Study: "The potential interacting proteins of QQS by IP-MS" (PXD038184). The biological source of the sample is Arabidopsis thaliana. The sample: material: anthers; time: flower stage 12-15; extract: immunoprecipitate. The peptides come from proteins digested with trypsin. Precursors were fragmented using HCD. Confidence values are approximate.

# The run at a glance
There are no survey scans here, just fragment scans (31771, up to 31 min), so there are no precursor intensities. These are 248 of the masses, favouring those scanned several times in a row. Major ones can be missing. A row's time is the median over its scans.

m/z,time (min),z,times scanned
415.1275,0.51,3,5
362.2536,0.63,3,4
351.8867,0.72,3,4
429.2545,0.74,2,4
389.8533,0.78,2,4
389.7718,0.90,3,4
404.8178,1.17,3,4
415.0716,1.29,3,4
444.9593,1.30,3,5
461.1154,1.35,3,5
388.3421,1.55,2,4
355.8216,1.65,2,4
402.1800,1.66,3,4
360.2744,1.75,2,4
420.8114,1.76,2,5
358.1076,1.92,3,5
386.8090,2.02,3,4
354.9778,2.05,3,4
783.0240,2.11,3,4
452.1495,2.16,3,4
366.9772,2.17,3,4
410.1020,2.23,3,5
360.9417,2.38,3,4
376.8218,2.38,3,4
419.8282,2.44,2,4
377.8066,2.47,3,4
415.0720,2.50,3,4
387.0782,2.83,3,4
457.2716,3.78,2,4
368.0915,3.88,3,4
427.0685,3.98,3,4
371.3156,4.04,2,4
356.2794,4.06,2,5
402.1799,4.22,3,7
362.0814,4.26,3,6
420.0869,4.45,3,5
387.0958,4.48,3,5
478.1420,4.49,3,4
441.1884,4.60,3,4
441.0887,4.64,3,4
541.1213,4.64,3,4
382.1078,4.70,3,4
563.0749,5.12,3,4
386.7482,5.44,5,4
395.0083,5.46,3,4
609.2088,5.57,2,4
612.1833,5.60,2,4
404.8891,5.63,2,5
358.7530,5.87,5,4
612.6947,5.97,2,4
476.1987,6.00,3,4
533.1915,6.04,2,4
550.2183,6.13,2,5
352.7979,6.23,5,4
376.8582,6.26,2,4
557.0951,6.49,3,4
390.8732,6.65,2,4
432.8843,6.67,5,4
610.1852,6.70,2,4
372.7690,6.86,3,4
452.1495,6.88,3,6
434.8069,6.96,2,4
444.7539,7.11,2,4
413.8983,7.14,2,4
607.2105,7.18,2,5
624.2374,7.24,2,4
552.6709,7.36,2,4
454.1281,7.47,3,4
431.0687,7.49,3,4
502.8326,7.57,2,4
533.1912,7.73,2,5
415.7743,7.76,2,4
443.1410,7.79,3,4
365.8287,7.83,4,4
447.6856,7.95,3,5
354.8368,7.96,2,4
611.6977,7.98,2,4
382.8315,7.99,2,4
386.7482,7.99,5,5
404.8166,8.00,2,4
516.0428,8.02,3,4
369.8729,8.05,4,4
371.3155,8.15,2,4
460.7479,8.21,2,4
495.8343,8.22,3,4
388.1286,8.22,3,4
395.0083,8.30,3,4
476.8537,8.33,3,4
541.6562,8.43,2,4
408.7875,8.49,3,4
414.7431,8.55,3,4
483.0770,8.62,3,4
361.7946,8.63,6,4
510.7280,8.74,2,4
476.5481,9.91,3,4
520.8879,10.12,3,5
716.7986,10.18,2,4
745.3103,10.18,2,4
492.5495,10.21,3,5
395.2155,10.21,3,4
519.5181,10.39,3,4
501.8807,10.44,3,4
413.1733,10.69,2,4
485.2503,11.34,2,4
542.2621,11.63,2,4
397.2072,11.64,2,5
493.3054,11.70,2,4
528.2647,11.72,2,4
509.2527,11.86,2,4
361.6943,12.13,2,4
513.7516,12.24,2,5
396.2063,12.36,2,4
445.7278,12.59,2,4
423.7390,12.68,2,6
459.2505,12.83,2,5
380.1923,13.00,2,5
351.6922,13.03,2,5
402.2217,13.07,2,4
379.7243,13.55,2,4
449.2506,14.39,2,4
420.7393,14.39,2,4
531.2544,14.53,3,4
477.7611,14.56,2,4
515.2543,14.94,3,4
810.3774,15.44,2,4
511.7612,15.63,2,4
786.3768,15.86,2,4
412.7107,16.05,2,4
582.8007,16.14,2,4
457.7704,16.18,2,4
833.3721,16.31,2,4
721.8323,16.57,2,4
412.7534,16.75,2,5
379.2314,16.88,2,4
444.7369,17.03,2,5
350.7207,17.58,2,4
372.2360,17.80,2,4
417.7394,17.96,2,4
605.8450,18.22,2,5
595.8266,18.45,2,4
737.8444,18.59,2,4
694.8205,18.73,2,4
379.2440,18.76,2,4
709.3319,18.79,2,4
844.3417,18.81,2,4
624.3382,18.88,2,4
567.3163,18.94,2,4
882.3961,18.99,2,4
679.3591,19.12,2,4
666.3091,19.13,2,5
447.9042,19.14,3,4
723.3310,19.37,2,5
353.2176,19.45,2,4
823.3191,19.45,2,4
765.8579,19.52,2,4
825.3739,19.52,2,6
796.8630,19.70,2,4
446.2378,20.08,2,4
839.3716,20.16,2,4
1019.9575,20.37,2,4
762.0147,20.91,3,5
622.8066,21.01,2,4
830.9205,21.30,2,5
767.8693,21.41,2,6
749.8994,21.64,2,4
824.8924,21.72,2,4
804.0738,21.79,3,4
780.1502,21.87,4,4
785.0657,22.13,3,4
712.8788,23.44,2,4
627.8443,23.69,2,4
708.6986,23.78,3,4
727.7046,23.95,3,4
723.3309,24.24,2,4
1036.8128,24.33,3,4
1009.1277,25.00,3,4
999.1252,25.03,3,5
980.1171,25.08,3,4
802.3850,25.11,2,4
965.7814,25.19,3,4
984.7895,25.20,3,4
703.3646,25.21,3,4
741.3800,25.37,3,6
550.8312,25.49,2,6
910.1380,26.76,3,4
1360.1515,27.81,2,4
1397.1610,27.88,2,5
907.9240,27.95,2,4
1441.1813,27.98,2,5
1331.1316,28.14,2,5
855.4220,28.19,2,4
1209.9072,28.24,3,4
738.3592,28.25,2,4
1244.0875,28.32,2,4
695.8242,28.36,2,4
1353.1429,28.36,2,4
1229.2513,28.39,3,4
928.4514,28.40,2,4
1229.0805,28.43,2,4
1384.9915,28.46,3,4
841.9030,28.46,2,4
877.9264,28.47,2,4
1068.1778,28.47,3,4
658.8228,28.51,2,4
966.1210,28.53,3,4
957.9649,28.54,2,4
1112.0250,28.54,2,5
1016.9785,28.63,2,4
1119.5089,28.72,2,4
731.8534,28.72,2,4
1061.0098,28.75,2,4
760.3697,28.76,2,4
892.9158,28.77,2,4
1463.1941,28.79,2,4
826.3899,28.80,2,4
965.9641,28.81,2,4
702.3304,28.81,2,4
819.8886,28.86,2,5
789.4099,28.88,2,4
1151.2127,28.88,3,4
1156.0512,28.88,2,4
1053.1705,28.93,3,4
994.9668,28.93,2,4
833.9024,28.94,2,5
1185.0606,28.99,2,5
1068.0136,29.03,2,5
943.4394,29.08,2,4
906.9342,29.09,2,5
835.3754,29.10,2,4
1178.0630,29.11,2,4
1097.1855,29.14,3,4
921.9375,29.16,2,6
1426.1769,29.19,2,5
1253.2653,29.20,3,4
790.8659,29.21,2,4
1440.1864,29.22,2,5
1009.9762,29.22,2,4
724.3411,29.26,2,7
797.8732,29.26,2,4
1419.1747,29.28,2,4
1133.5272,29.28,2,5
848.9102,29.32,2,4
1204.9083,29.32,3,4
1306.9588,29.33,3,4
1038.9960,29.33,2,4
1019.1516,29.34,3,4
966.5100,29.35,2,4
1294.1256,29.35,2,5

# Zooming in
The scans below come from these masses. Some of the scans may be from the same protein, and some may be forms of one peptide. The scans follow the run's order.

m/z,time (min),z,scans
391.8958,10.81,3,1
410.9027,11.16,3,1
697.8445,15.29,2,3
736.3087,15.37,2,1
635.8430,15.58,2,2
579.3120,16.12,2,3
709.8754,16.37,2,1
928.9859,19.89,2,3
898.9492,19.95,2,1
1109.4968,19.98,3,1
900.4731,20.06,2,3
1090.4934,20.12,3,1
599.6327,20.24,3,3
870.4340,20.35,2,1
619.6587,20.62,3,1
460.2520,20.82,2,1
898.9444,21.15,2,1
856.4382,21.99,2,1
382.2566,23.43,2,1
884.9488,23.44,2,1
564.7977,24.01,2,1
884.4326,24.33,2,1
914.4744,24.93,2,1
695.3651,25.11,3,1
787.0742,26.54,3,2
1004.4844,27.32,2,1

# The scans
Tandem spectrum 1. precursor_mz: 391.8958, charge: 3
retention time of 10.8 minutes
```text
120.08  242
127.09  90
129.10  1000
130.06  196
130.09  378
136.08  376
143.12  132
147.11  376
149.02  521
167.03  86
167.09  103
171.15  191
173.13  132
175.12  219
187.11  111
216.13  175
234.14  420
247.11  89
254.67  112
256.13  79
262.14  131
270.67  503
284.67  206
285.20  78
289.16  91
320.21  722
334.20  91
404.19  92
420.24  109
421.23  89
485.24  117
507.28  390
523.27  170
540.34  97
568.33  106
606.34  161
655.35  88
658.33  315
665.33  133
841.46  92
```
Assignments: y1 +K at 147.11, y2 +S at 234.14, y4 +SV at 420.24, y5 +S at 507.28, y6 +V at 606.34, b2 +RK at 285.20, b4 +PW at 568.33, b4^2 at 284.67, b5^2 +V at 334.20, b7 +SS at 841.46, b7^2 at 421.23, y1-H2O at 129.10, y1-NH3 at 130.09, y2-H2O at 216.13, a4 at 540.34
Proposed peptide: RKPWVSSVSK - very strong, 99%

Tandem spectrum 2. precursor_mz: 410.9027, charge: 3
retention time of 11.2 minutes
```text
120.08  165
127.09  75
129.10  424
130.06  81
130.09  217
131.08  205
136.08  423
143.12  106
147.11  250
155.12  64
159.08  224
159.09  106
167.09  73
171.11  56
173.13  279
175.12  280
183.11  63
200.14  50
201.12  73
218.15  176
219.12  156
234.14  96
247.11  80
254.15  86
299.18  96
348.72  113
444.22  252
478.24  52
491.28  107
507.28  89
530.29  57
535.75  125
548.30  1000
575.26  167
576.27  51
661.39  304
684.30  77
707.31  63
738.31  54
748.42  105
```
Assignments: y1 +K at 147.11, y2 +S at 234.14, y5 +SSV at 507.28, y1-H2O at 129.10, y1-NH3 at 130.09, Imm-W at 159.09
Proposed peptide: [+57.0215]-RKPWVSSVSK - very weak, 25%

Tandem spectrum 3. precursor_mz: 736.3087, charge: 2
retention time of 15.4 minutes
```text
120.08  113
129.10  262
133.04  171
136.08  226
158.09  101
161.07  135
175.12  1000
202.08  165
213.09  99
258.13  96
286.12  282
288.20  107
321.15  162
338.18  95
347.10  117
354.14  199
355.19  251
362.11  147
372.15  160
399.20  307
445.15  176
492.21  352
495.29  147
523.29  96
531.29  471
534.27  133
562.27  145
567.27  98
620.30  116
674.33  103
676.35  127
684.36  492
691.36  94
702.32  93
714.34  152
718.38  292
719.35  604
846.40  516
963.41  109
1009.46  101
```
Assignments: y4 at 492.21, y5 +K at 620.30, y7 +PE at 846.40, y8 +Y at 1009.46, b2 +[+57.0215]-SG at 202.08, b3 +C[+57.0215] at 362.11, b4-H2O at 445.15, PEK internal at 355.19, PEKPD internal at 567.27, PEKPDF internal at 714.34, Imm-F at 120.08, Imm-C(cam) at 133.04, Imm-Y at 136.08
Proposed peptide: [+57.0215]-SGC[+57.0215]TYPEKPDFN - moderate, 70%

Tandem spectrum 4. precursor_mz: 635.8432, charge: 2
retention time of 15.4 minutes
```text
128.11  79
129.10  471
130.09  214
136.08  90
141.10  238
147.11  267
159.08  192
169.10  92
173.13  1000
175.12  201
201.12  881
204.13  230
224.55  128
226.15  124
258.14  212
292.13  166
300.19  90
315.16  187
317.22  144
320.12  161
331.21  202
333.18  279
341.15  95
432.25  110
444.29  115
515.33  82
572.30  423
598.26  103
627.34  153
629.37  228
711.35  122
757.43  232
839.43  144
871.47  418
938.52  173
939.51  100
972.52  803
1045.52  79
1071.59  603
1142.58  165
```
Assignments: y1 +K at 147.11, y2 +E[+57.0215] at 333.18, y3 +V at 432.25, y8 at 1045.52, y9 +P at 1142.58, b2 +KP at 226.15, b7 at 839.43, b8 +V at 938.52, y1-H2O at 129.10, y1-NH3 at 130.09, y2-H2O at 315.16, p-NH3^2 at 627.34
Proposed peptide: KPENWALVE[+57.0215]K - moderate, 75%

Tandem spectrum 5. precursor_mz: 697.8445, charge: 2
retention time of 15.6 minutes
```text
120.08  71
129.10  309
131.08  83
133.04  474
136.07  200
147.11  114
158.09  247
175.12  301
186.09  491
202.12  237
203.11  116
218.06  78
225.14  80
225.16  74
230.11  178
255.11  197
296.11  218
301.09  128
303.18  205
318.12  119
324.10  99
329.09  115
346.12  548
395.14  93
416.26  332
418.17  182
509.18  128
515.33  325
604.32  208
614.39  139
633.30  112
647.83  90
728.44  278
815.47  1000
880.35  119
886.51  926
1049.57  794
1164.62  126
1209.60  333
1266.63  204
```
Assignments: y1 +R at 175.12, y2 +Q at 303.18, y3 +I at 416.26, y4 +V at 515.33, y5 +V at 614.39, y6 +N at 728.44, y7 +S at 815.47, y8 +A at 886.51, y9 +Y at 1049.57, y10 +C[+57.0215] at 1209.60, y11 +G at 1266.63, b2 +[+57.0215]-AG at 186.09, b3 +C[+57.0215] at 346.12, b4 +Y at 509.18, b8 at 880.35, a2 at 158.09, a3 at 318.12, GC[+57.0215] internal at 218.06, C[+57.0215]Y-CO internal at 296.11, C[+57.0215]Y internal at 324.10, C[+57.0215]YA internal at 395.14, Imm-C(cam) at 133.04, Imm-Y at 136.07
Proposed peptide: [+57.0215]-AGC[+57.0215]YASNVVIQR - strong, 90%

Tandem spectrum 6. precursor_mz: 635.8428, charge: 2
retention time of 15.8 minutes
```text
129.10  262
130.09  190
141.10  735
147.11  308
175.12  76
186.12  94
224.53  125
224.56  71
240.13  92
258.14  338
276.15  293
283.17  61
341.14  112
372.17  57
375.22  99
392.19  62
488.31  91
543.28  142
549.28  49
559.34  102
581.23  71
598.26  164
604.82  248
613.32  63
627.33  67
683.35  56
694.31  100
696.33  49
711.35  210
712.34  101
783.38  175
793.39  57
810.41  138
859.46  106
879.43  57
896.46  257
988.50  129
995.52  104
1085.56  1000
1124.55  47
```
Assignments: y1 +K at 147.11, y2 +E at 276.15, y3 +V at 375.22, y4 +L at 488.31, y5 +A at 559.34, y7 +NW at 859.46, y8 +E at 988.50, y9 +P at 1085.56, y9^2 at 543.28, b1 +[+57.0215]-K at 186.12, b2 +P at 283.17, b5 +ENW at 712.34, b6 +A at 783.38, b6^2 at 392.19, b7 +L at 896.46, b8 +V at 995.52, y1-H2O at 129.10, y1-NH3 at 130.09, y2-H2O at 258.14, b7-NH3 at 879.43, p-NH3^2 at 627.33, PEN internal at 341.14, NWA internal at 372.17, PENWA internal at 598.26, PENWAL internal at 711.35
Proposed peptide: [+57.0215]-KPENWALVEK - moderate, 65%; alternatively K[+57.0215]PENWALVEK - very weak, 25%
The fragments leave the site open.

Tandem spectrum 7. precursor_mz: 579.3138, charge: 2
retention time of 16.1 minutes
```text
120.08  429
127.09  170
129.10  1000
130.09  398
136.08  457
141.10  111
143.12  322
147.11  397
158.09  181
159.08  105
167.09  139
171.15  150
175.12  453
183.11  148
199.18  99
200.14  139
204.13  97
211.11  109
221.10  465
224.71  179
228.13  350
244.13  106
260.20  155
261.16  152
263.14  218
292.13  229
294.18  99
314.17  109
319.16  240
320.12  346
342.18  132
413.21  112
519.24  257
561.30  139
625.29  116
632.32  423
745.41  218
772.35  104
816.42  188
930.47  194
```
Assignments: y1 +K at 147.11, y2 +D[+57.0215] at 319.16, y4 +AE at 519.24, y5 +L at 632.32, y6 +I at 745.41, b2 +LN at 228.13, b3 +N at 342.18, b4 +A at 413.21, y1-H2O at 129.10, y1-NH3 at 130.09, b2-NH3 at 211.11, a2 at 200.14, LAE internal at 314.17
Proposed peptide: LNNAILAED[+57.0215]K - moderate, 65%; alternatively LNNAILAE[+57.0215]DK - very weak, 10%
The fragments leave the site open.

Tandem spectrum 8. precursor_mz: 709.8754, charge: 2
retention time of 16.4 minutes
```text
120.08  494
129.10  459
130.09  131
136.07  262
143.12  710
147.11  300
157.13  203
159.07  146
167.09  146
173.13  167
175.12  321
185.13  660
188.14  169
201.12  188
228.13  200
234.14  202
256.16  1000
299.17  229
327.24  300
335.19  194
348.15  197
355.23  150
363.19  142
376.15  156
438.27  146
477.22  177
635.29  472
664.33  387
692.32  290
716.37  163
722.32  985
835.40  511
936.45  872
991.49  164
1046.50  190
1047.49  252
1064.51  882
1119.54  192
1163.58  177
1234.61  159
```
Assignments: y1 +R at 175.12, y4 +GAC[+71.0371] at 477.22, y6 +GT at 635.29, y7 +S at 722.32, y8 +L at 835.40, y9 +T at 936.45, y10 +Q at 1064.51, y11 +V at 1163.58, y12 +A at 1234.61, b2 +IA at 185.13, b3 +A at 256.16, b4 +V at 355.23, y10-H2O at 1046.50, y10-NH3 at 1047.49, a2 at 157.13, a4 at 327.24, GT internal at 159.07, LS-CO internal at 173.13, LS internal at 201.12, VQ internal at 228.13, AVQ internal at 299.17
Proposed peptide: IAAVQTLSGTGAC[+71.0371]R - moderate, 70%

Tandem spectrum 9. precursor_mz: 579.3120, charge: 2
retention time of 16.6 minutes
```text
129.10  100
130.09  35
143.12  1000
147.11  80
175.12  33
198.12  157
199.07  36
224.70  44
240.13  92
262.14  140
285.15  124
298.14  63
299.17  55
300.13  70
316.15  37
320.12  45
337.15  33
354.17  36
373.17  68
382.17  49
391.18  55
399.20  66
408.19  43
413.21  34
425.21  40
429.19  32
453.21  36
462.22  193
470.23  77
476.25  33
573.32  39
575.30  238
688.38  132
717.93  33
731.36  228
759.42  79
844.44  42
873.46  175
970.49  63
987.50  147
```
Assignments: y1 +K at 147.11, y2 +D at 262.14, y3 +E at 391.18, y4 +A at 462.22, y5 +L at 575.30, y6 +I at 688.38, y7 +A at 759.42, y8 +N at 873.46, y9 +N at 987.50, b2 +[+57.0215]-LN at 285.15, b3 +N at 399.20, b4 +A at 470.23, y1-H2O at 129.10, y1-NH3 at 130.09, y3-H2O at 373.17, y9-NH3 at 970.49, b3-NH3 at 382.17, b4-NH3 at 453.21, a1 at 143.12, NAI internal at 299.17, NNA internal at 300.13, NNAI internal at 413.21, LAED internal at 429.19
Proposed peptide: [+57.0215]-LNNAILAEDK - moderate, 70%

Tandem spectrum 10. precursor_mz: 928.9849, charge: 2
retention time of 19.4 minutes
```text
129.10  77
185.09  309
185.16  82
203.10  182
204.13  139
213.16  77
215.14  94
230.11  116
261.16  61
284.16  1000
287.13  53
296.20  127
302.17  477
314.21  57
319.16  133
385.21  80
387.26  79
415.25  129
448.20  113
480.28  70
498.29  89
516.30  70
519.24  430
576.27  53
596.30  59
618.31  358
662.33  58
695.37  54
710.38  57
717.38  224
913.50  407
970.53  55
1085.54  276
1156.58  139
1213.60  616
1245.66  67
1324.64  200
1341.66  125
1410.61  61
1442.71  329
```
Assignments: y2 +GK at 204.13, y3 +D at 319.16, y4 +E at 448.20, y5 +A at 519.24, y6 +V at 618.31, y7 +V at 717.38, y9 +PV at 913.50, y10 +D[+57.0215] at 1085.54, y11 +A at 1156.58, y12 +G at 1213.60, y13 +Q at 1341.66, y14 +T at 1442.71, b2 +TT at 203.10, b3 +V at 302.17, b4 +I at 415.25, b5 +T at 516.30, y1-H2O at 129.10, y13-NH3 at 1324.64, y13-H2O^2 at 662.33, b2-H2O at 185.09, b3-H2O at 284.16, b5-H2O at 498.29, a4 at 387.26, VI-CO internal at 185.16, VI internal at 213.16, IT internal at 215.14, TQ internal at 230.11, TQG internal at 287.13, PVV internal at 296.20, TVI internal at 314.21
Proposed peptide: TTVITQGAD[+57.0215]PVVVAEDGK - moderate, 75%

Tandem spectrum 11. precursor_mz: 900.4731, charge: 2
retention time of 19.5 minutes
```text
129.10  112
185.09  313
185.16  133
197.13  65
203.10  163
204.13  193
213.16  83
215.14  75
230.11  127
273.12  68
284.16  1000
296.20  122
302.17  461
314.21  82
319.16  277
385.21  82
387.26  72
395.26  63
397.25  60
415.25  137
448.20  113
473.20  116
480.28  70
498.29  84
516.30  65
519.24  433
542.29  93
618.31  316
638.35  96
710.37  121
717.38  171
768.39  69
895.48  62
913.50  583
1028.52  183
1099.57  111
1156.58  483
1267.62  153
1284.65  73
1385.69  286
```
Assignments: y2 +GK at 204.13, y3 +D at 319.16, y4 +E at 448.20, y5 +A at 519.24, y6 +V at 618.31, y7 +V at 717.38, y9 +PV at 913.50, y10 +D at 1028.52, y11 +A at 1099.57, y12 +G at 1156.58, y13 +Q at 1284.65, y14 +T at 1385.69, b2 +TT at 203.10, b3 +V at 302.17, b4 +I at 415.25, b5 +T at 516.30, y1-H2O at 129.10, y9-H2O at 895.48, y13-NH3 at 1267.62, b2-H2O at 185.09, b3-H2O at 284.16, b4-H2O at 397.25, b5-H2O at 498.29, a4 at 387.26, VI-CO internal at 185.16, PV internal at 197.13, VI internal at 213.16, IT internal at 215.14, TQ internal at 230.11, PVV internal at 296.20, TVI internal at 314.21
Proposed peptide: TTVITQGADPVVVAEDGK - very strong, 99%

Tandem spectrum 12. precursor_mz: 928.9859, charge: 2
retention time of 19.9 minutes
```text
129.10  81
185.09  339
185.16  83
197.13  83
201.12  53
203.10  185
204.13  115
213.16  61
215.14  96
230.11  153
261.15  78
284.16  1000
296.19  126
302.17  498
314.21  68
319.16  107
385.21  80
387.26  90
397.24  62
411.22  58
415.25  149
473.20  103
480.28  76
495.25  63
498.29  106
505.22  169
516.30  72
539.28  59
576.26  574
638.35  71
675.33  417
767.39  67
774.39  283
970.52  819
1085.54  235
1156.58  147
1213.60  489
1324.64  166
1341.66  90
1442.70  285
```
Relative to scan 11, the neutral mass is about 57.03 Da heavier. Recurring here: scan 11's b2, b3, b4, b5, y2 and y3. Moved by the same mass: scan 11's y4 to 505.22, y5 to 576.26, y6 to 675.33, y7 to 774.39, y9 to 970.52.
Assignments: y2 +GK at 204.13, y3 +D at 319.16, y4 +E[+57.0215] at 505.22, y5 +A at 576.26, y6 +V at 675.33, y7 +V at 774.39, y9 +PV at 970.52, y10 +D at 1085.54, y11 +A at 1156.58, y12 +G at 1213.60, y13 +Q at 1341.66, y14 +T at 1442.70, b2 +TT at 203.10, b3 +V at 302.17, b4 +I at 415.25, b5 +T at 516.30, y1-H2O at 129.10, y13-NH3 at 1324.64, b2-H2O at 185.09, b3-H2O at 284.16, b4-H2O at 397.24, b5-H2O at 498.29, a4 at 387.26, VI-CO internal at 185.16, PV internal at 197.13, TV internal at 201.12, VI internal at 213.16, IT internal at 215.14, TQ internal at 230.11, PVV internal at 296.19, TVI internal at 314.21, DPVV internal at 411.22
Proposed peptide: TTVITQGADPVVVAE[+57.0215]DGK - moderate, 70%

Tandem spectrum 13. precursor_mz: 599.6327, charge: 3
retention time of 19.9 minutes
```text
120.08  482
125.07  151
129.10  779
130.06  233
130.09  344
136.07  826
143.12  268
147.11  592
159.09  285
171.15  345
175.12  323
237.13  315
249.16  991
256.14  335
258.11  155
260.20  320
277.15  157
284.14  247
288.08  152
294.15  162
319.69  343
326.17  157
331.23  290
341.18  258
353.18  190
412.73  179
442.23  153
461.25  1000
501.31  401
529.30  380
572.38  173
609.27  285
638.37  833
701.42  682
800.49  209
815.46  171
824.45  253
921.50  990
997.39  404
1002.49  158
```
Assignments: y1 +K at 147.11, y2 +I at 260.20, y3 +A at 331.23, y5 +QI at 572.38, y6 +E at 701.42, y7 +V at 800.49, b2 +VH at 237.13, b3 +G at 294.15, b5 +WE at 609.27, b8 +TDD[+57.0215] at 997.39, y1-H2O at 129.10, y1-NH3 at 130.09, EQIA internal at 442.23, Imm-W at 159.09
Proposed peptide: VHGWETDD[+57.0215]VEQIAIK - weak, 40%; alternatively VHGWETD[+57.0215]DVEQIAIK - very weak, 35%
The fragments leave the site open.

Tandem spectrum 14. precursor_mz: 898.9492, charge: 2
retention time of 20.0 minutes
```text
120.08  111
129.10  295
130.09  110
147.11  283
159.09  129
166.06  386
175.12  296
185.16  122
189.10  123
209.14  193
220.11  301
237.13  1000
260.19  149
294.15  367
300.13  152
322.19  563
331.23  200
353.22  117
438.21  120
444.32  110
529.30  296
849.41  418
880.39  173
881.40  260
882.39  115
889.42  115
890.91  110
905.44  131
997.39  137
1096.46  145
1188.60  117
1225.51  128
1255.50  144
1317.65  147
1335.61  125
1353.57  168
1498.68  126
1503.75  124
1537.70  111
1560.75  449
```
Assignments: y1 +K at 147.11, y2 +I at 260.19, y3 +A at 331.23, y4 +I at 444.32, y10 at 1188.60, y11 +E at 1317.65, y13 +GW at 1560.75, y14^2 +H at 849.41, b2 +VH at 237.13, b3 +G at 294.15, b8 at 997.39, b9 +V at 1096.46, b10 +E at 1225.51, b11 +Q at 1353.57, b13 +IA at 1537.70, y1-H2O at 129.10, y1-NH3 at 130.09, a2 at 209.14, Imm-W at 159.09
Proposed peptide: VHGWETD[+57.0215]DVEQIAIK - very weak, 35%; alternatively VHGWETDD[+57.0215]VEQIAIK - very weak, 35%
The fragments leave the site open.

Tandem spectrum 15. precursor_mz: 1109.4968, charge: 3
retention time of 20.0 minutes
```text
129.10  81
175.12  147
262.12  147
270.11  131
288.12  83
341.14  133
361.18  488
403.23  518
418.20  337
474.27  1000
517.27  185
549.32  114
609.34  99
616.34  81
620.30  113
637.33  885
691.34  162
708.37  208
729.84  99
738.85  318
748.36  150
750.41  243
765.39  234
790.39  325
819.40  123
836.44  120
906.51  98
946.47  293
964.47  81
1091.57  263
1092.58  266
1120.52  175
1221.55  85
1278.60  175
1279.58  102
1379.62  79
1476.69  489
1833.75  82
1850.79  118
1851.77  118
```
Assignments: y1 +R at 175.12, y3 +GE at 361.18, y4 +G at 418.20, y7 +C[+57.0215]VL at 790.39, y9 +GV at 946.47, b3 +DAT at 288.12, b3-H2O at 270.11, b4-H2O at 341.14
Proposed peptide: DATAAGVNVH[+57.0215]YYEDEATPTGTC[+57.0215]GVC[+57.0215]VLGGER - very weak, 15%; alternatively DATAAGVNVHYYED[+57.0215]EATPTGTC[+57.0215]GVC[+57.0215]VLGGER - very weak, 5%; alternatively DATAAGVNVHYYE[+57.0215]DEATPTGTC[+57.0215]GVC[+57.0215]VLGGER - very weak, 5%; alternatively DATAAGVNVHYYEDE[+57.0215]ATPTGTC[+57.0215]GVC[+57.0215]VLGGER - very weak, 5%
The fragments leave the site open.

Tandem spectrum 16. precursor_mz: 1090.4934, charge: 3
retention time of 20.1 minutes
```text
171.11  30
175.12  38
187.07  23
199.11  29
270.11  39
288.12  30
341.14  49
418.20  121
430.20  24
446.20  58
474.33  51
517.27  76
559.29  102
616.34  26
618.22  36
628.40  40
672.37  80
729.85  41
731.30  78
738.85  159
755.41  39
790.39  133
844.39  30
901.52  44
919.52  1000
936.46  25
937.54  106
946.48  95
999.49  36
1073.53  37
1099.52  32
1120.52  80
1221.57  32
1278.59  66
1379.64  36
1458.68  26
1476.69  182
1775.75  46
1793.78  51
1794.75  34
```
Assignments: y1 +R at 175.12, y4 +GGE at 418.20, y7 +C[+57.0215]VL at 790.39, y9 +GV at 946.48, b2 +DA at 187.07, b3 +T at 288.12, b5 +AA at 430.20, b11 at 1099.52, b3-H2O at 270.11, b4-H2O at 341.14
Proposed peptide: DATAAGVNVHYYEDEATPTGTC[+57.0215]GVC[+57.0215]VLGGER - strong, 90%

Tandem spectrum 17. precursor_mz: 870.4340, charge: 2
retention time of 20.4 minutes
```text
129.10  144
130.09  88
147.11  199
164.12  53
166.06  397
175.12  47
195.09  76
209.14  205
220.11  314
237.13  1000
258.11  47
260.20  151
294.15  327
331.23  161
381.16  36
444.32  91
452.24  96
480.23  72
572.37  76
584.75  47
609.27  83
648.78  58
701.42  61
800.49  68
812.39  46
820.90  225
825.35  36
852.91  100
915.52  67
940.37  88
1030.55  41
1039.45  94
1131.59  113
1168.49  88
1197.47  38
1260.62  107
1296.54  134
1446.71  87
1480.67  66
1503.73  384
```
Assignments: y1 +K at 147.11, y2 +I at 260.20, y3 +A at 331.23, y4 +I at 444.32, y5 +Q at 572.37, y6 +E at 701.42, y7 +V at 800.49, y8 +D at 915.52, y9 +D at 1030.55, y10 +T at 1131.59, y11 +E at 1260.62, y12 +W at 1446.71, y13 +G at 1503.73, y14^2 +H at 820.90, b2 +VH at 237.13, b3 +G at 294.15, b4 +W at 480.23, b5 +E at 609.27, b7 +TD at 825.35, b8 +D at 940.37, b9 +V at 1039.45, b10 +E at 1168.49, b10^2 at 584.75, b11 +Q at 1296.54, b11^2 at 648.78, b13 +IA at 1480.67, y1-H2O at 129.10, y1-NH3 at 130.09, a2 at 209.14, a4 at 452.24, HG internal at 195.09, EQ internal at 258.11, HGW internal at 381.16
Proposed peptide: VHGWETDDVEQIAIK - very strong, 99%

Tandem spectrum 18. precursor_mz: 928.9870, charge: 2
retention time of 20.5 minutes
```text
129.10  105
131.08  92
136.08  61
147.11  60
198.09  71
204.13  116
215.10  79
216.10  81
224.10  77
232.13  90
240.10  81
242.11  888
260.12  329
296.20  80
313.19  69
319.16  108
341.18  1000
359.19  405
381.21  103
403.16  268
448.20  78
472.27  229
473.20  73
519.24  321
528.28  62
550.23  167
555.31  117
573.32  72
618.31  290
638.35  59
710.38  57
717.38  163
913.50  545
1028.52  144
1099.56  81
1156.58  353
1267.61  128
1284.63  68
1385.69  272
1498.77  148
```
Relative to scan 11, the neutral mass is about 57.03 Da heavier. Shared peaks include scan 11's y6, y7, y9, y10, y11, y12, y13 and y14. Moved by the same mass: that scan's b2 to 260.12, b3 to 359.19, b4 to 472.27, b5 to 573.32.
Assignments: y1 +K at 147.11, y2 +G at 204.13, y3 +D at 319.16, y4 +E at 448.20, y5 +A at 519.24, y6 +V at 618.31, y7 +V at 717.38, y9 +PV at 913.50, y10 +D at 1028.52, y11 +A at 1099.56, y12 +G at 1156.58, y13 +Q at 1284.63, y14 +T at 1385.69, y15 +I at 1498.77, b2 +[+57.0215]-TT at 260.12, b3 +V at 359.19, b4 +I at 472.27, b5 +T at 573.32, y1-H2O at 129.10, y13-NH3 at 1267.61, b2-H2O at 242.11, b3-H2O at 341.18, b5-H2O at 555.31, a1 at 131.08, a2 at 232.13, PVV internal at 296.20
Proposed peptide: [+57.0215]-TTVITQGADPVVVAEDGK - moderate, 75%

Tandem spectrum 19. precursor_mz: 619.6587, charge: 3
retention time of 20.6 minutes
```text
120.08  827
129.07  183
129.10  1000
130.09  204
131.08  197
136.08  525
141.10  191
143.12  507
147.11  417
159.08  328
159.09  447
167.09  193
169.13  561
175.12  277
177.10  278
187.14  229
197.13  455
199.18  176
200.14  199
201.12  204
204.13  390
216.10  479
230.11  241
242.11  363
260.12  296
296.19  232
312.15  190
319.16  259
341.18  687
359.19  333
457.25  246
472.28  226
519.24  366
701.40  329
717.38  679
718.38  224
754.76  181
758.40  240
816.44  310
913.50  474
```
Compared with scan 11, the neutral mass is about 57.02 Da heavier. Shared peaks include scan 11's y2, y3, y5, y7 and y9. Shifted by that mass: that scan's b2 to 260.12, b3 to 359.19, b4 to 472.28.
Assignments: y1 +K at 147.11, y2 +G at 204.13, y3 +D at 319.16, y5 +AE at 519.24, y7 +VV at 717.38, y8 +V at 816.44, y9 +P at 913.50, y9^2 at 457.25, b1 +[+57.0215]-T at 159.08, b2 +T at 260.12, b3 +V at 359.19, b4 +I at 472.28, b7 +TQG at 758.40, y1-H2O at 129.10, y1-NH3 at 130.09, b2-H2O at 242.11, b3-H2O at 341.18, a1 at 131.08, GA internal at 129.07, PV-CO internal at 169.13, PV internal at 197.13, TV internal at 201.12, TQ internal at 230.11, PVV internal at 296.19, DPV internal at 312.15
Proposed peptide: [+57.0215]-TTVITQGADPVVVAEDGK - strong, 90%

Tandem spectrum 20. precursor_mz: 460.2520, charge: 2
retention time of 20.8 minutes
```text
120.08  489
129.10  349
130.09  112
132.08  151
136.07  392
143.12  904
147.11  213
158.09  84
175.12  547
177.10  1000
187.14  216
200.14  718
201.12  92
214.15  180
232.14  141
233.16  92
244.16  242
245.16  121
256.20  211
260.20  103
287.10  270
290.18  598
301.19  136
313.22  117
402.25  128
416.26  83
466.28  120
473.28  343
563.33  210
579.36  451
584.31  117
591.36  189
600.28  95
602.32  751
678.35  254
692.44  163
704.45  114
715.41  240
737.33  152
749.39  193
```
Assignments: y1 +R at 175.12, y2 +G at 232.14, y4 +GI at 402.25, y5 +A at 473.28, y6 +E at 602.32, y7 +L at 715.41, y1-NH3 at 158.09, y6-H2O at 584.31, a1 at 177.10, a2 at 290.18, Imm-F at 120.08
Proposed peptide: [+57.0215]-FLEAGIGR - strong, 85%

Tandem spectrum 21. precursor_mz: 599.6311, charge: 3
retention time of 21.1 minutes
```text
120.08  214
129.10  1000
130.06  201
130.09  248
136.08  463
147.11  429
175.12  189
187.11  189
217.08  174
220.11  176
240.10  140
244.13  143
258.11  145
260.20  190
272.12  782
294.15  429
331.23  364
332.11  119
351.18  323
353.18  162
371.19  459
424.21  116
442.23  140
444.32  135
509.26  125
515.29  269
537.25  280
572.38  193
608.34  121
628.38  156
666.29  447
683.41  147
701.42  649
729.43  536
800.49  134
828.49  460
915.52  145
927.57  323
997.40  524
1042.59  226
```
Assignments: y1 +K at 147.11, y2 +I at 260.20, y3 +A at 331.23, y4 +I at 444.32, y5 +Q at 572.38, y6 +E at 701.42, y7 +V at 800.49, y8 +D at 915.52, b2 +[+57.0215]-VH at 294.15, b3 +G at 351.18, b4 +W at 537.25, b5 +E at 666.29, b8 +TDD at 997.40, y1-NH3 at 130.09, y6-H2O at 683.41, a1 at 129.10, a4 at 509.26, TD internal at 217.08, EQ-H2O internal at 240.10, EQ internal at 258.11, TDD internal at 332.11, EQI-H2O internal at 353.18, EQI internal at 371.19, EQIA internal at 442.23
Proposed peptide: [+57.0215]-VHGWETDDVEQIAIK - weak, 45%; alternatively VH[+57.0215]GWETDDVEQIAIK - very weak, 30%
The fragments leave the site open.

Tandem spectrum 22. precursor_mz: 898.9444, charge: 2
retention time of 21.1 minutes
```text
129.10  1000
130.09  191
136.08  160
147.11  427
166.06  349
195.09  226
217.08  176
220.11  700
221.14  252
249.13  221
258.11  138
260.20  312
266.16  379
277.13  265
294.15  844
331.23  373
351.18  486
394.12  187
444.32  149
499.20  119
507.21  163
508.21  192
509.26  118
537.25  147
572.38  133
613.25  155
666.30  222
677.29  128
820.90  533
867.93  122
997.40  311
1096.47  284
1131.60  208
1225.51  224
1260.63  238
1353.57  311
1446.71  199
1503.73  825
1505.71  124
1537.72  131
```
Assignments: y1 +K at 147.11, y2 +I at 260.20, y3 +A at 331.23, y4 +I at 444.32, y5 +Q at 572.38, y10 at 1131.60, y11 +E at 1260.63, y12 +W at 1446.71, y13 +G at 1503.73, y14^2 +H at 820.90, b2 +[+57.0215]-VH at 294.15, b3 +G at 351.18, b4 +W at 537.25, b5 +E at 666.30, b8 +TDD at 997.40, b8^2 at 499.20, b9 +V at 1096.47, b10 +E at 1225.51, b10^2 at 613.25, b11 +Q at 1353.57, b11^2 at 677.29, y1-NH3 at 130.09, a1 at 129.10, a2 at 266.16, a4 at 509.26, HG internal at 195.09, TD internal at 217.08, EQ internal at 258.11
Proposed peptide: [+57.0215]-VHGWETDDVEQIAIK - weak, 40%; alternatively VH[+57.0215]GWETDDVEQIAIK - very weak, 30%
The fragments leave the site open.

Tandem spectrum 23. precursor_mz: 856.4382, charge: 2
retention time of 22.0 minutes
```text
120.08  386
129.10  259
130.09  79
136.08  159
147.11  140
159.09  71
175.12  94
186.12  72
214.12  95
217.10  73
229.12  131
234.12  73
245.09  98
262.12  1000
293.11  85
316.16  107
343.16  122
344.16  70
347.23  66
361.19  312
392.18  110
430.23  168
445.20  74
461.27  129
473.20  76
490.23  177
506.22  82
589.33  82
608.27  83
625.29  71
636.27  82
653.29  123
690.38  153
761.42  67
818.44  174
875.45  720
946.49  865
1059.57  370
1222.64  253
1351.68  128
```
Assignments: y1 +K at 147.11, y3 +SI at 347.23, y4 +N at 461.27, y5 +Q at 589.33, y6 +T at 690.38, y8 +GA at 818.44, y9 +G at 875.45, y10 +A at 946.49, y11 +I at 1059.57, y12 +Y at 1222.64, y13 +E at 1351.68, b2 +FN at 262.12, b3 +V at 361.19, b4 +E at 490.23, b5 +Y at 653.29, y1-H2O at 129.10, y1-NH3 at 130.09, b2-NH3 at 245.09, b3-NH3 at 344.16, b4-NH3 at 473.20, b5-NH3 at 636.27, a2 at 234.12, a5 at 625.29, NV-CO internal at 186.12, NV internal at 214.12, VE internal at 229.12, EY internal at 293.11, NVE internal at 343.16, VEY internal at 392.18, NVEY internal at 506.22, Imm-F at 120.08, Imm-Y at 136.08
Proposed peptide: FNVEYIAGGATQNSIK - very strong, 99%

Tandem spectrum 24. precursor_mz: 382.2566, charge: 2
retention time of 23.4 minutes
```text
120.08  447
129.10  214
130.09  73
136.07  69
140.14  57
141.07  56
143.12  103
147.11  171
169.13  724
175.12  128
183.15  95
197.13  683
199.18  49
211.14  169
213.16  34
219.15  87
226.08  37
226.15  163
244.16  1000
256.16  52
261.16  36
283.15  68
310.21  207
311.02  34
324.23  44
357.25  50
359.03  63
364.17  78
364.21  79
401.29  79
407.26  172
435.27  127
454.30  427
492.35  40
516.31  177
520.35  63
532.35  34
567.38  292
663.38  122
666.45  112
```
Assignments: y1 +K at 147.11, y2 +P at 244.16, y3 +L at 357.25, y4 +P at 454.30, y5 +I at 567.38, y6 +V at 666.45, b2 +PV at 197.13, b3 +I at 310.21, b4 +P at 407.26, b5 +L at 520.35, y1-H2O at 129.10, y1-NH3 at 130.09, y2-H2O at 226.15, a2 at 169.13, a5 at 492.35, IP-CO internal at 183.15, IP internal at 211.14, VI internal at 213.16, IPL internal at 324.23
Proposed peptide: PVIPLPK - very strong, 99%

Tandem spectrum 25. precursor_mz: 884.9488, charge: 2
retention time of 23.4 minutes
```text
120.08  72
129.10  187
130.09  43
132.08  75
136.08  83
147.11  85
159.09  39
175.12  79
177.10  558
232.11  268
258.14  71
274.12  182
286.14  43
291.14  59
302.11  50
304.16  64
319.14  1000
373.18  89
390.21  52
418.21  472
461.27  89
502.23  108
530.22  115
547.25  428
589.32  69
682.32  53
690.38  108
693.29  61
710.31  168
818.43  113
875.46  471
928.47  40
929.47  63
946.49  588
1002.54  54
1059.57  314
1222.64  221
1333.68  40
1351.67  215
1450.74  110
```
Against scan 23, the neutral mass is about 57.02 Da heavier. Recurring here: scan 23's y5, y6, y8, y9, y10, y11, y12 and y13. Moved by the same mass: that scan's b2 to 319.14, b3 to 418.21, b4 to 547.25, b5 to 710.31.
Assignments: y1 +K at 147.11, y4 +NSI at 461.27, y5 +Q at 589.32, y6 +T at 690.38, y8 +GA at 818.43, y9 +G at 875.46, y10 +A at 946.49, y11 +I at 1059.57, y12 +Y at 1222.64, y13 +E at 1351.67, y14 +V at 1450.74, b2 +[+57.0215]-FN at 319.14, b3 +V at 418.21, b4 +E at 547.25, b5 +Y at 710.31, y1-H2O at 129.10, y1-NH3 at 130.09, y10-NH3 at 929.47, b2-NH3 at 302.11, b4-NH3 at 530.22, b5-NH3 at 693.29, a1 at 177.10, a2 at 291.14, a3 at 390.21, a5 at 682.32, Imm-F at 120.08, Imm-Y at 136.08
Proposed peptide: [+57.0215]-FNVEYIAGGATQNSIK - moderate, 65%

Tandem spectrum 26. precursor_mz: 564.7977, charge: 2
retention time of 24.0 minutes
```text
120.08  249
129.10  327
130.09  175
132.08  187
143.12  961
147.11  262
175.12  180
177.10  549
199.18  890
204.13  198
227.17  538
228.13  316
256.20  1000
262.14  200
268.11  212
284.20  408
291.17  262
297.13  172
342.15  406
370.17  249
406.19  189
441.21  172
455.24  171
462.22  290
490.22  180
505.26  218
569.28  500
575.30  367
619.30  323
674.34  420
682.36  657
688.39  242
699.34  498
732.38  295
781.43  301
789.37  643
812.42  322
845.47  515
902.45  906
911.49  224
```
Assignments: y1 +K at 147.11, y2 +D at 262.14, y4 +AE at 462.22, y5 +L at 575.30, y6 +I at 688.39, b3 +[+27.9949]-LNN at 370.17, b4 +A at 441.21, y1-H2O at 129.10, y1-NH3 at 130.09, a2 at 228.13
Proposed peptide: [+27.9949]-LNNAILAEDK - very weak, 35%

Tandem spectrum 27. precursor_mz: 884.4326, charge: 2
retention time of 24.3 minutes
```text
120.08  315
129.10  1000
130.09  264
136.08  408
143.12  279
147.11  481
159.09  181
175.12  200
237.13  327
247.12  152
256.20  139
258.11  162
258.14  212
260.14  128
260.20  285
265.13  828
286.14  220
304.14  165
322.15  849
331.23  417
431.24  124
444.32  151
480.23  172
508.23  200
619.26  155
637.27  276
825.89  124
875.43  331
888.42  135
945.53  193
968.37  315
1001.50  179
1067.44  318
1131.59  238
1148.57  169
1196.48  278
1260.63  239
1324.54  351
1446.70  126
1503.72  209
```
Relative to scan 17, this peptide measures about 28.00 Da heavier. Recurring here: that scan's y1, y2, y3, y4, y10, y11, y12 and y13. Shifted by that mass: scan 17's b2 to 265.13, b3 to 322.15, b4 to 508.23, b5 to 637.27, b8 to 968.37.
Assignments: y1 +K at 147.11, y2 +I at 260.20, y3 +A at 331.23, y4 +I at 444.32, y10 at 1131.59, y11 +E at 1260.63, y12 +W at 1446.70, y13 +G at 1503.72, b2 +[+27.9949]-VH at 265.13, b3 +G at 322.15, b4 +W at 508.23, b5 +E at 637.27, b8 +TDD at 968.37, b9 +V at 1067.44, b10 +E at 1196.48, b11 +Q at 1324.54, y1-H2O at 129.10, y1-NH3 at 130.09, b2-H2O at 247.12, b3-H2O at 304.14, b5-H2O at 619.26, a2 at 237.13, a4 at 480.23, p-H2O^2 at 875.43, EQ internal at 258.11, Imm-W at 159.09
Proposed peptide: [+27.9949]-VHGWETDDVEQIAIK - strong, 85%

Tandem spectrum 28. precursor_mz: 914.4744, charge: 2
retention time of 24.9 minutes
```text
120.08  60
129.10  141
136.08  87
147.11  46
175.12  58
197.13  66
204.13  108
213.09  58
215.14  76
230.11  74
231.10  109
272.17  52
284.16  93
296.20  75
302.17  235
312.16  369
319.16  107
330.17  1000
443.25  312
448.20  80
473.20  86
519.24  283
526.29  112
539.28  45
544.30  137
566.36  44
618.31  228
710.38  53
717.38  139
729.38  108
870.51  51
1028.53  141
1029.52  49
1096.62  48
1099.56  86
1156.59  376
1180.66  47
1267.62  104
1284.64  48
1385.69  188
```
Against scan 11, this peptide measures about 28.00 Da heavier. The peaks in common include scan 11's y5, y6, y7, y10, y11, y12, y13 and y14. Shifted by that mass: scan 11's b2 to 231.10, b3 to 330.17, b4 to 443.25, b5 to 544.30.
Assignments: y1 +K at 147.11, y2 +G at 204.13, y3 +D at 319.16, y4 +E at 448.20, y5 +A at 519.24, y6 +V at 618.31, y7 +V at 717.38, y10 +DPV at 1028.53, y11 +A at 1099.56, y12 +G at 1156.59, y13 +Q at 1284.64, y14 +T at 1385.69, b2 +[+27.9949]-TT at 231.10, b3 +V at 330.17, b4 +I at 443.25, b5 +T at 544.30, b7 +QG at 729.38, y1-H2O at 129.10, y13-NH3 at 1267.62, b2-H2O at 213.09, b3-H2O at 312.16, b5-H2O at 526.29, a3 at 302.17, PV internal at 197.13, IT internal at 215.14, TQ internal at 230.11, PVV internal at 296.20
Proposed peptide: [+27.9949]-TTVITQGADPVVVAEDGK - strong, 85%

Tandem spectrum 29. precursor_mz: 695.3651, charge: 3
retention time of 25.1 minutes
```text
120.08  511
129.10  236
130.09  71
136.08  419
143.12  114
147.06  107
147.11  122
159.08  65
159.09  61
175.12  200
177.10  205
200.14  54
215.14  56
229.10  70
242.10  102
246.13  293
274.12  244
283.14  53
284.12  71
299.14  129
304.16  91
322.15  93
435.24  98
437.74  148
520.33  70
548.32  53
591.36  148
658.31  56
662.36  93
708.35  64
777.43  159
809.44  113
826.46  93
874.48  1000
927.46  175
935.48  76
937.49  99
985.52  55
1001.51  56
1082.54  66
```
Assignments: y1 +R at 175.12, y4 +FVV at 520.33, y5 +A at 591.36, y7 +GE at 777.43, y8 +P at 874.48, y8^2 at 437.74, b2 +VC[+71.0371] at 274.12, b6 at 708.35, b8 +LN at 935.48, b9 +F at 1082.54, y9-NH3 at 985.52, a2 at 246.13, PGE internal at 284.12, PSH internal at 322.15, PSHI internal at 435.24, PSHIL internal at 548.32, PSHILN internal at 662.36, Imm-F at 120.08
Proposed peptide: VC[+71.0371]PSHILNFQPGEAFVVR - moderate, 75%

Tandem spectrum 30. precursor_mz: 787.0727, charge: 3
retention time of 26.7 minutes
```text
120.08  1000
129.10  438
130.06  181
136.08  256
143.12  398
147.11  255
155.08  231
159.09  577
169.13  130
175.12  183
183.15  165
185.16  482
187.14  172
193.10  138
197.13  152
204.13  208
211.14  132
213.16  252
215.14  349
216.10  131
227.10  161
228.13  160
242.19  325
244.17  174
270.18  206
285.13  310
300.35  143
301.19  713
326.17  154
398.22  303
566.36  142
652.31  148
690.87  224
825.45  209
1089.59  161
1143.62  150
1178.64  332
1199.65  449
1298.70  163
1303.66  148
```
Assignments: y1 +K at 147.11, y2 +G at 204.13, y3 +H[+57.0215] at 398.22, y7 at 825.45, y11 at 1199.65, y12 +V at 1298.70, b2 +LV at 213.16, y1-H2O at 129.10, a2 at 185.16, Imm-F at 120.08
Proposed peptide: LVDTNGAGDAFVGGFLSQLVH[+57.0215]GK - weak, 40%

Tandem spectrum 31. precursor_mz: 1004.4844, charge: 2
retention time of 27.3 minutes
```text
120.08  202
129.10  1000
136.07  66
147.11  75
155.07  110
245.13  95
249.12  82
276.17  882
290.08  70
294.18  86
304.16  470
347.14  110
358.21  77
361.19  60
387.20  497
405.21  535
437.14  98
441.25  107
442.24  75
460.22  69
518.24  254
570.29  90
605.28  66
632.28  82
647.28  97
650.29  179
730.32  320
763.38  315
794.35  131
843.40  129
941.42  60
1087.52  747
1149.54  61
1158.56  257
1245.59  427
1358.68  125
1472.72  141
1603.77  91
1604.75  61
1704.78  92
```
Assignments: y1 +K at 147.11, y2 +F at 294.18, y3 +F at 441.25, y4 +E at 570.29, y5 +C[+57.0215] at 730.32, y6 +I at 843.40, y8 +PF at 1087.52, y9 +A at 1158.56, y10 +S at 1245.59, y11 +L at 1358.68, y12 +N at 1472.72, y13 +M at 1603.77, b2 +[+57.0215]-VF at 304.16, b3 +T at 405.21, b5 +MN at 650.29, b6 +L at 763.38, b3-H2O at 387.20, b4-H2O at 518.24, b5-H2O at 632.28, a1 at 129.10, a2 at 276.17, PF internal at 245.13, FT internal at 249.12, C[+57.0215]E internal at 290.08, TMN internal at 347.14, PFI internal at 358.21, C[+57.0215]EF internal at 437.14, PFIC[+57.0215]E internal at 647.28, PFIC[+57.0215]EF internal at 794.35, Imm-F at 120.08
Proposed peptide: [+57.0215]-VFTMNLSAPFIC[+57.0215]EFFK - moderate, 70%

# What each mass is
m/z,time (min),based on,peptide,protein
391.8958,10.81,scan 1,RKPWVSSVSK,MFP2
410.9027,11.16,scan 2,[+57.0215]-RKPWVSSVSK (only a guess),"MFP2, if the peptide is right"
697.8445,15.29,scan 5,[+57.0215]-AGC[+57.0215]YASNVVIQR,ADK1 (or a close relative)
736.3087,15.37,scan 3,[+57.0215]-SGC[+57.0215]TYPEKPDFN (uncertain),"ADK1 (or a close relative), if the peptide is right"
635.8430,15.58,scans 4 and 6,KPENWALVE[+57.0215]K (uncertain),"ADK1 (or a close relative), if the peptide is right"
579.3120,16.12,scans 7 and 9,[+57.0215]-LNNAILAEDK (uncertain),"ADK1 (or a close relative), if the peptide is right"
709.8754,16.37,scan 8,IAAVQTLSGTGAC[+71.0371]R (uncertain),"ASP1, if the peptide is right"
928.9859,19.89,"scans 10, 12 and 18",TTVITQGAD[+57.0215]PVVVAEDGK (uncertain),"ADK1 (or a close relative), if the peptide is right"
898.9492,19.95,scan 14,VHGWETD[+57.0215]DVEQIAIK (only a guess),"ADK1, if the peptide is right"
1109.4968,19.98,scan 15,DATAAGVNVH[+57.0215]YYEDEATPTGTC[+57.0215]GVC[+57.0215]VLGGER (only a guess),"a variant or close relative of ADK1, if the peptide is right"
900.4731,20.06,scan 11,TTVITQGADPVVVAEDGK,ADK1 (or a close relative)
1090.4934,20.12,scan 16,DATAAGVNVHYYEDEATPTGTC[+57.0215]GVC[+57.0215]VLGGER,a variant or close relative of ADK1
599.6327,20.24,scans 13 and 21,[+57.0215]-VHGWETDDVEQIAIK (only a guess),"ADK1, if the peptide is right"
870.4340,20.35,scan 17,VHGWETDDVEQIAIK,ADK1
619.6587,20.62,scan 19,[+57.0215]-TTVITQGADPVVVAEDGK,ADK1 (or a close relative)
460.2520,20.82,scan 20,[+57.0215]-FLEAGIGR,MFP2
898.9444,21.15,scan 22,[+57.0215]-VHGWETDDVEQIAIK (only a guess),"ADK1, if the peptide is right"
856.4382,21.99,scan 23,FNVEYIAGGATQNSIK,ADK1 (or a close relative)
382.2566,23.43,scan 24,PVIPLPK,ADK1 (or a close relative)
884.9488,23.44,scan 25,[+57.0215]-FNVEYIAGGATQNSIK (uncertain),"ADK1 (or a close relative), if the peptide is right"
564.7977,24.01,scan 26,[+27.9949]-LNNAILAEDK (only a guess),"ADK1 (or a close relative), if the peptide is right"
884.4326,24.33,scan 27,[+27.9949]-VHGWETDDVEQIAIK,ADK1
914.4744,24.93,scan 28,[+27.9949]-TTVITQGADPVVVAEDGK,ADK1 (or a close relative)
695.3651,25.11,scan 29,VC[+71.0371]PSHILNFQPGEAFVVR (uncertain),"BCA4, if the peptide is right"
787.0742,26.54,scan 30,LVDTNGAGDAFVGGFLSQLVH[+57.0215]GK (only a guess),"ADK1, if the peptide is right"
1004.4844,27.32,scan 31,[+57.0215]-VFTMNLSAPFIC[+57.0215]EFFK (uncertain),"ADK1 (or a close relative), if the peptide is right"

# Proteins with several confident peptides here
- Scans 1 and 20: 2 peptides of Peroxisomal fatty acid beta-oxidation multifunctional protein MFP2 (MFP2, Q9ZPI5). These scans cover residues 208-217 and 347-354 of its 725 residues. Scan 2 may belong here too.
- Scans 5, 6, 11, 16, 17, 19, 23, 24, 27 and 28: 7 peptides of Adenosine kinase 1 (ADK1, Q9SF85) or of its close relatives. Scans 3, 4, 7, 9, 10, 12, 13, 14, 15, 18, 21, 22, 25, 26, 30 and 31 may belong here too.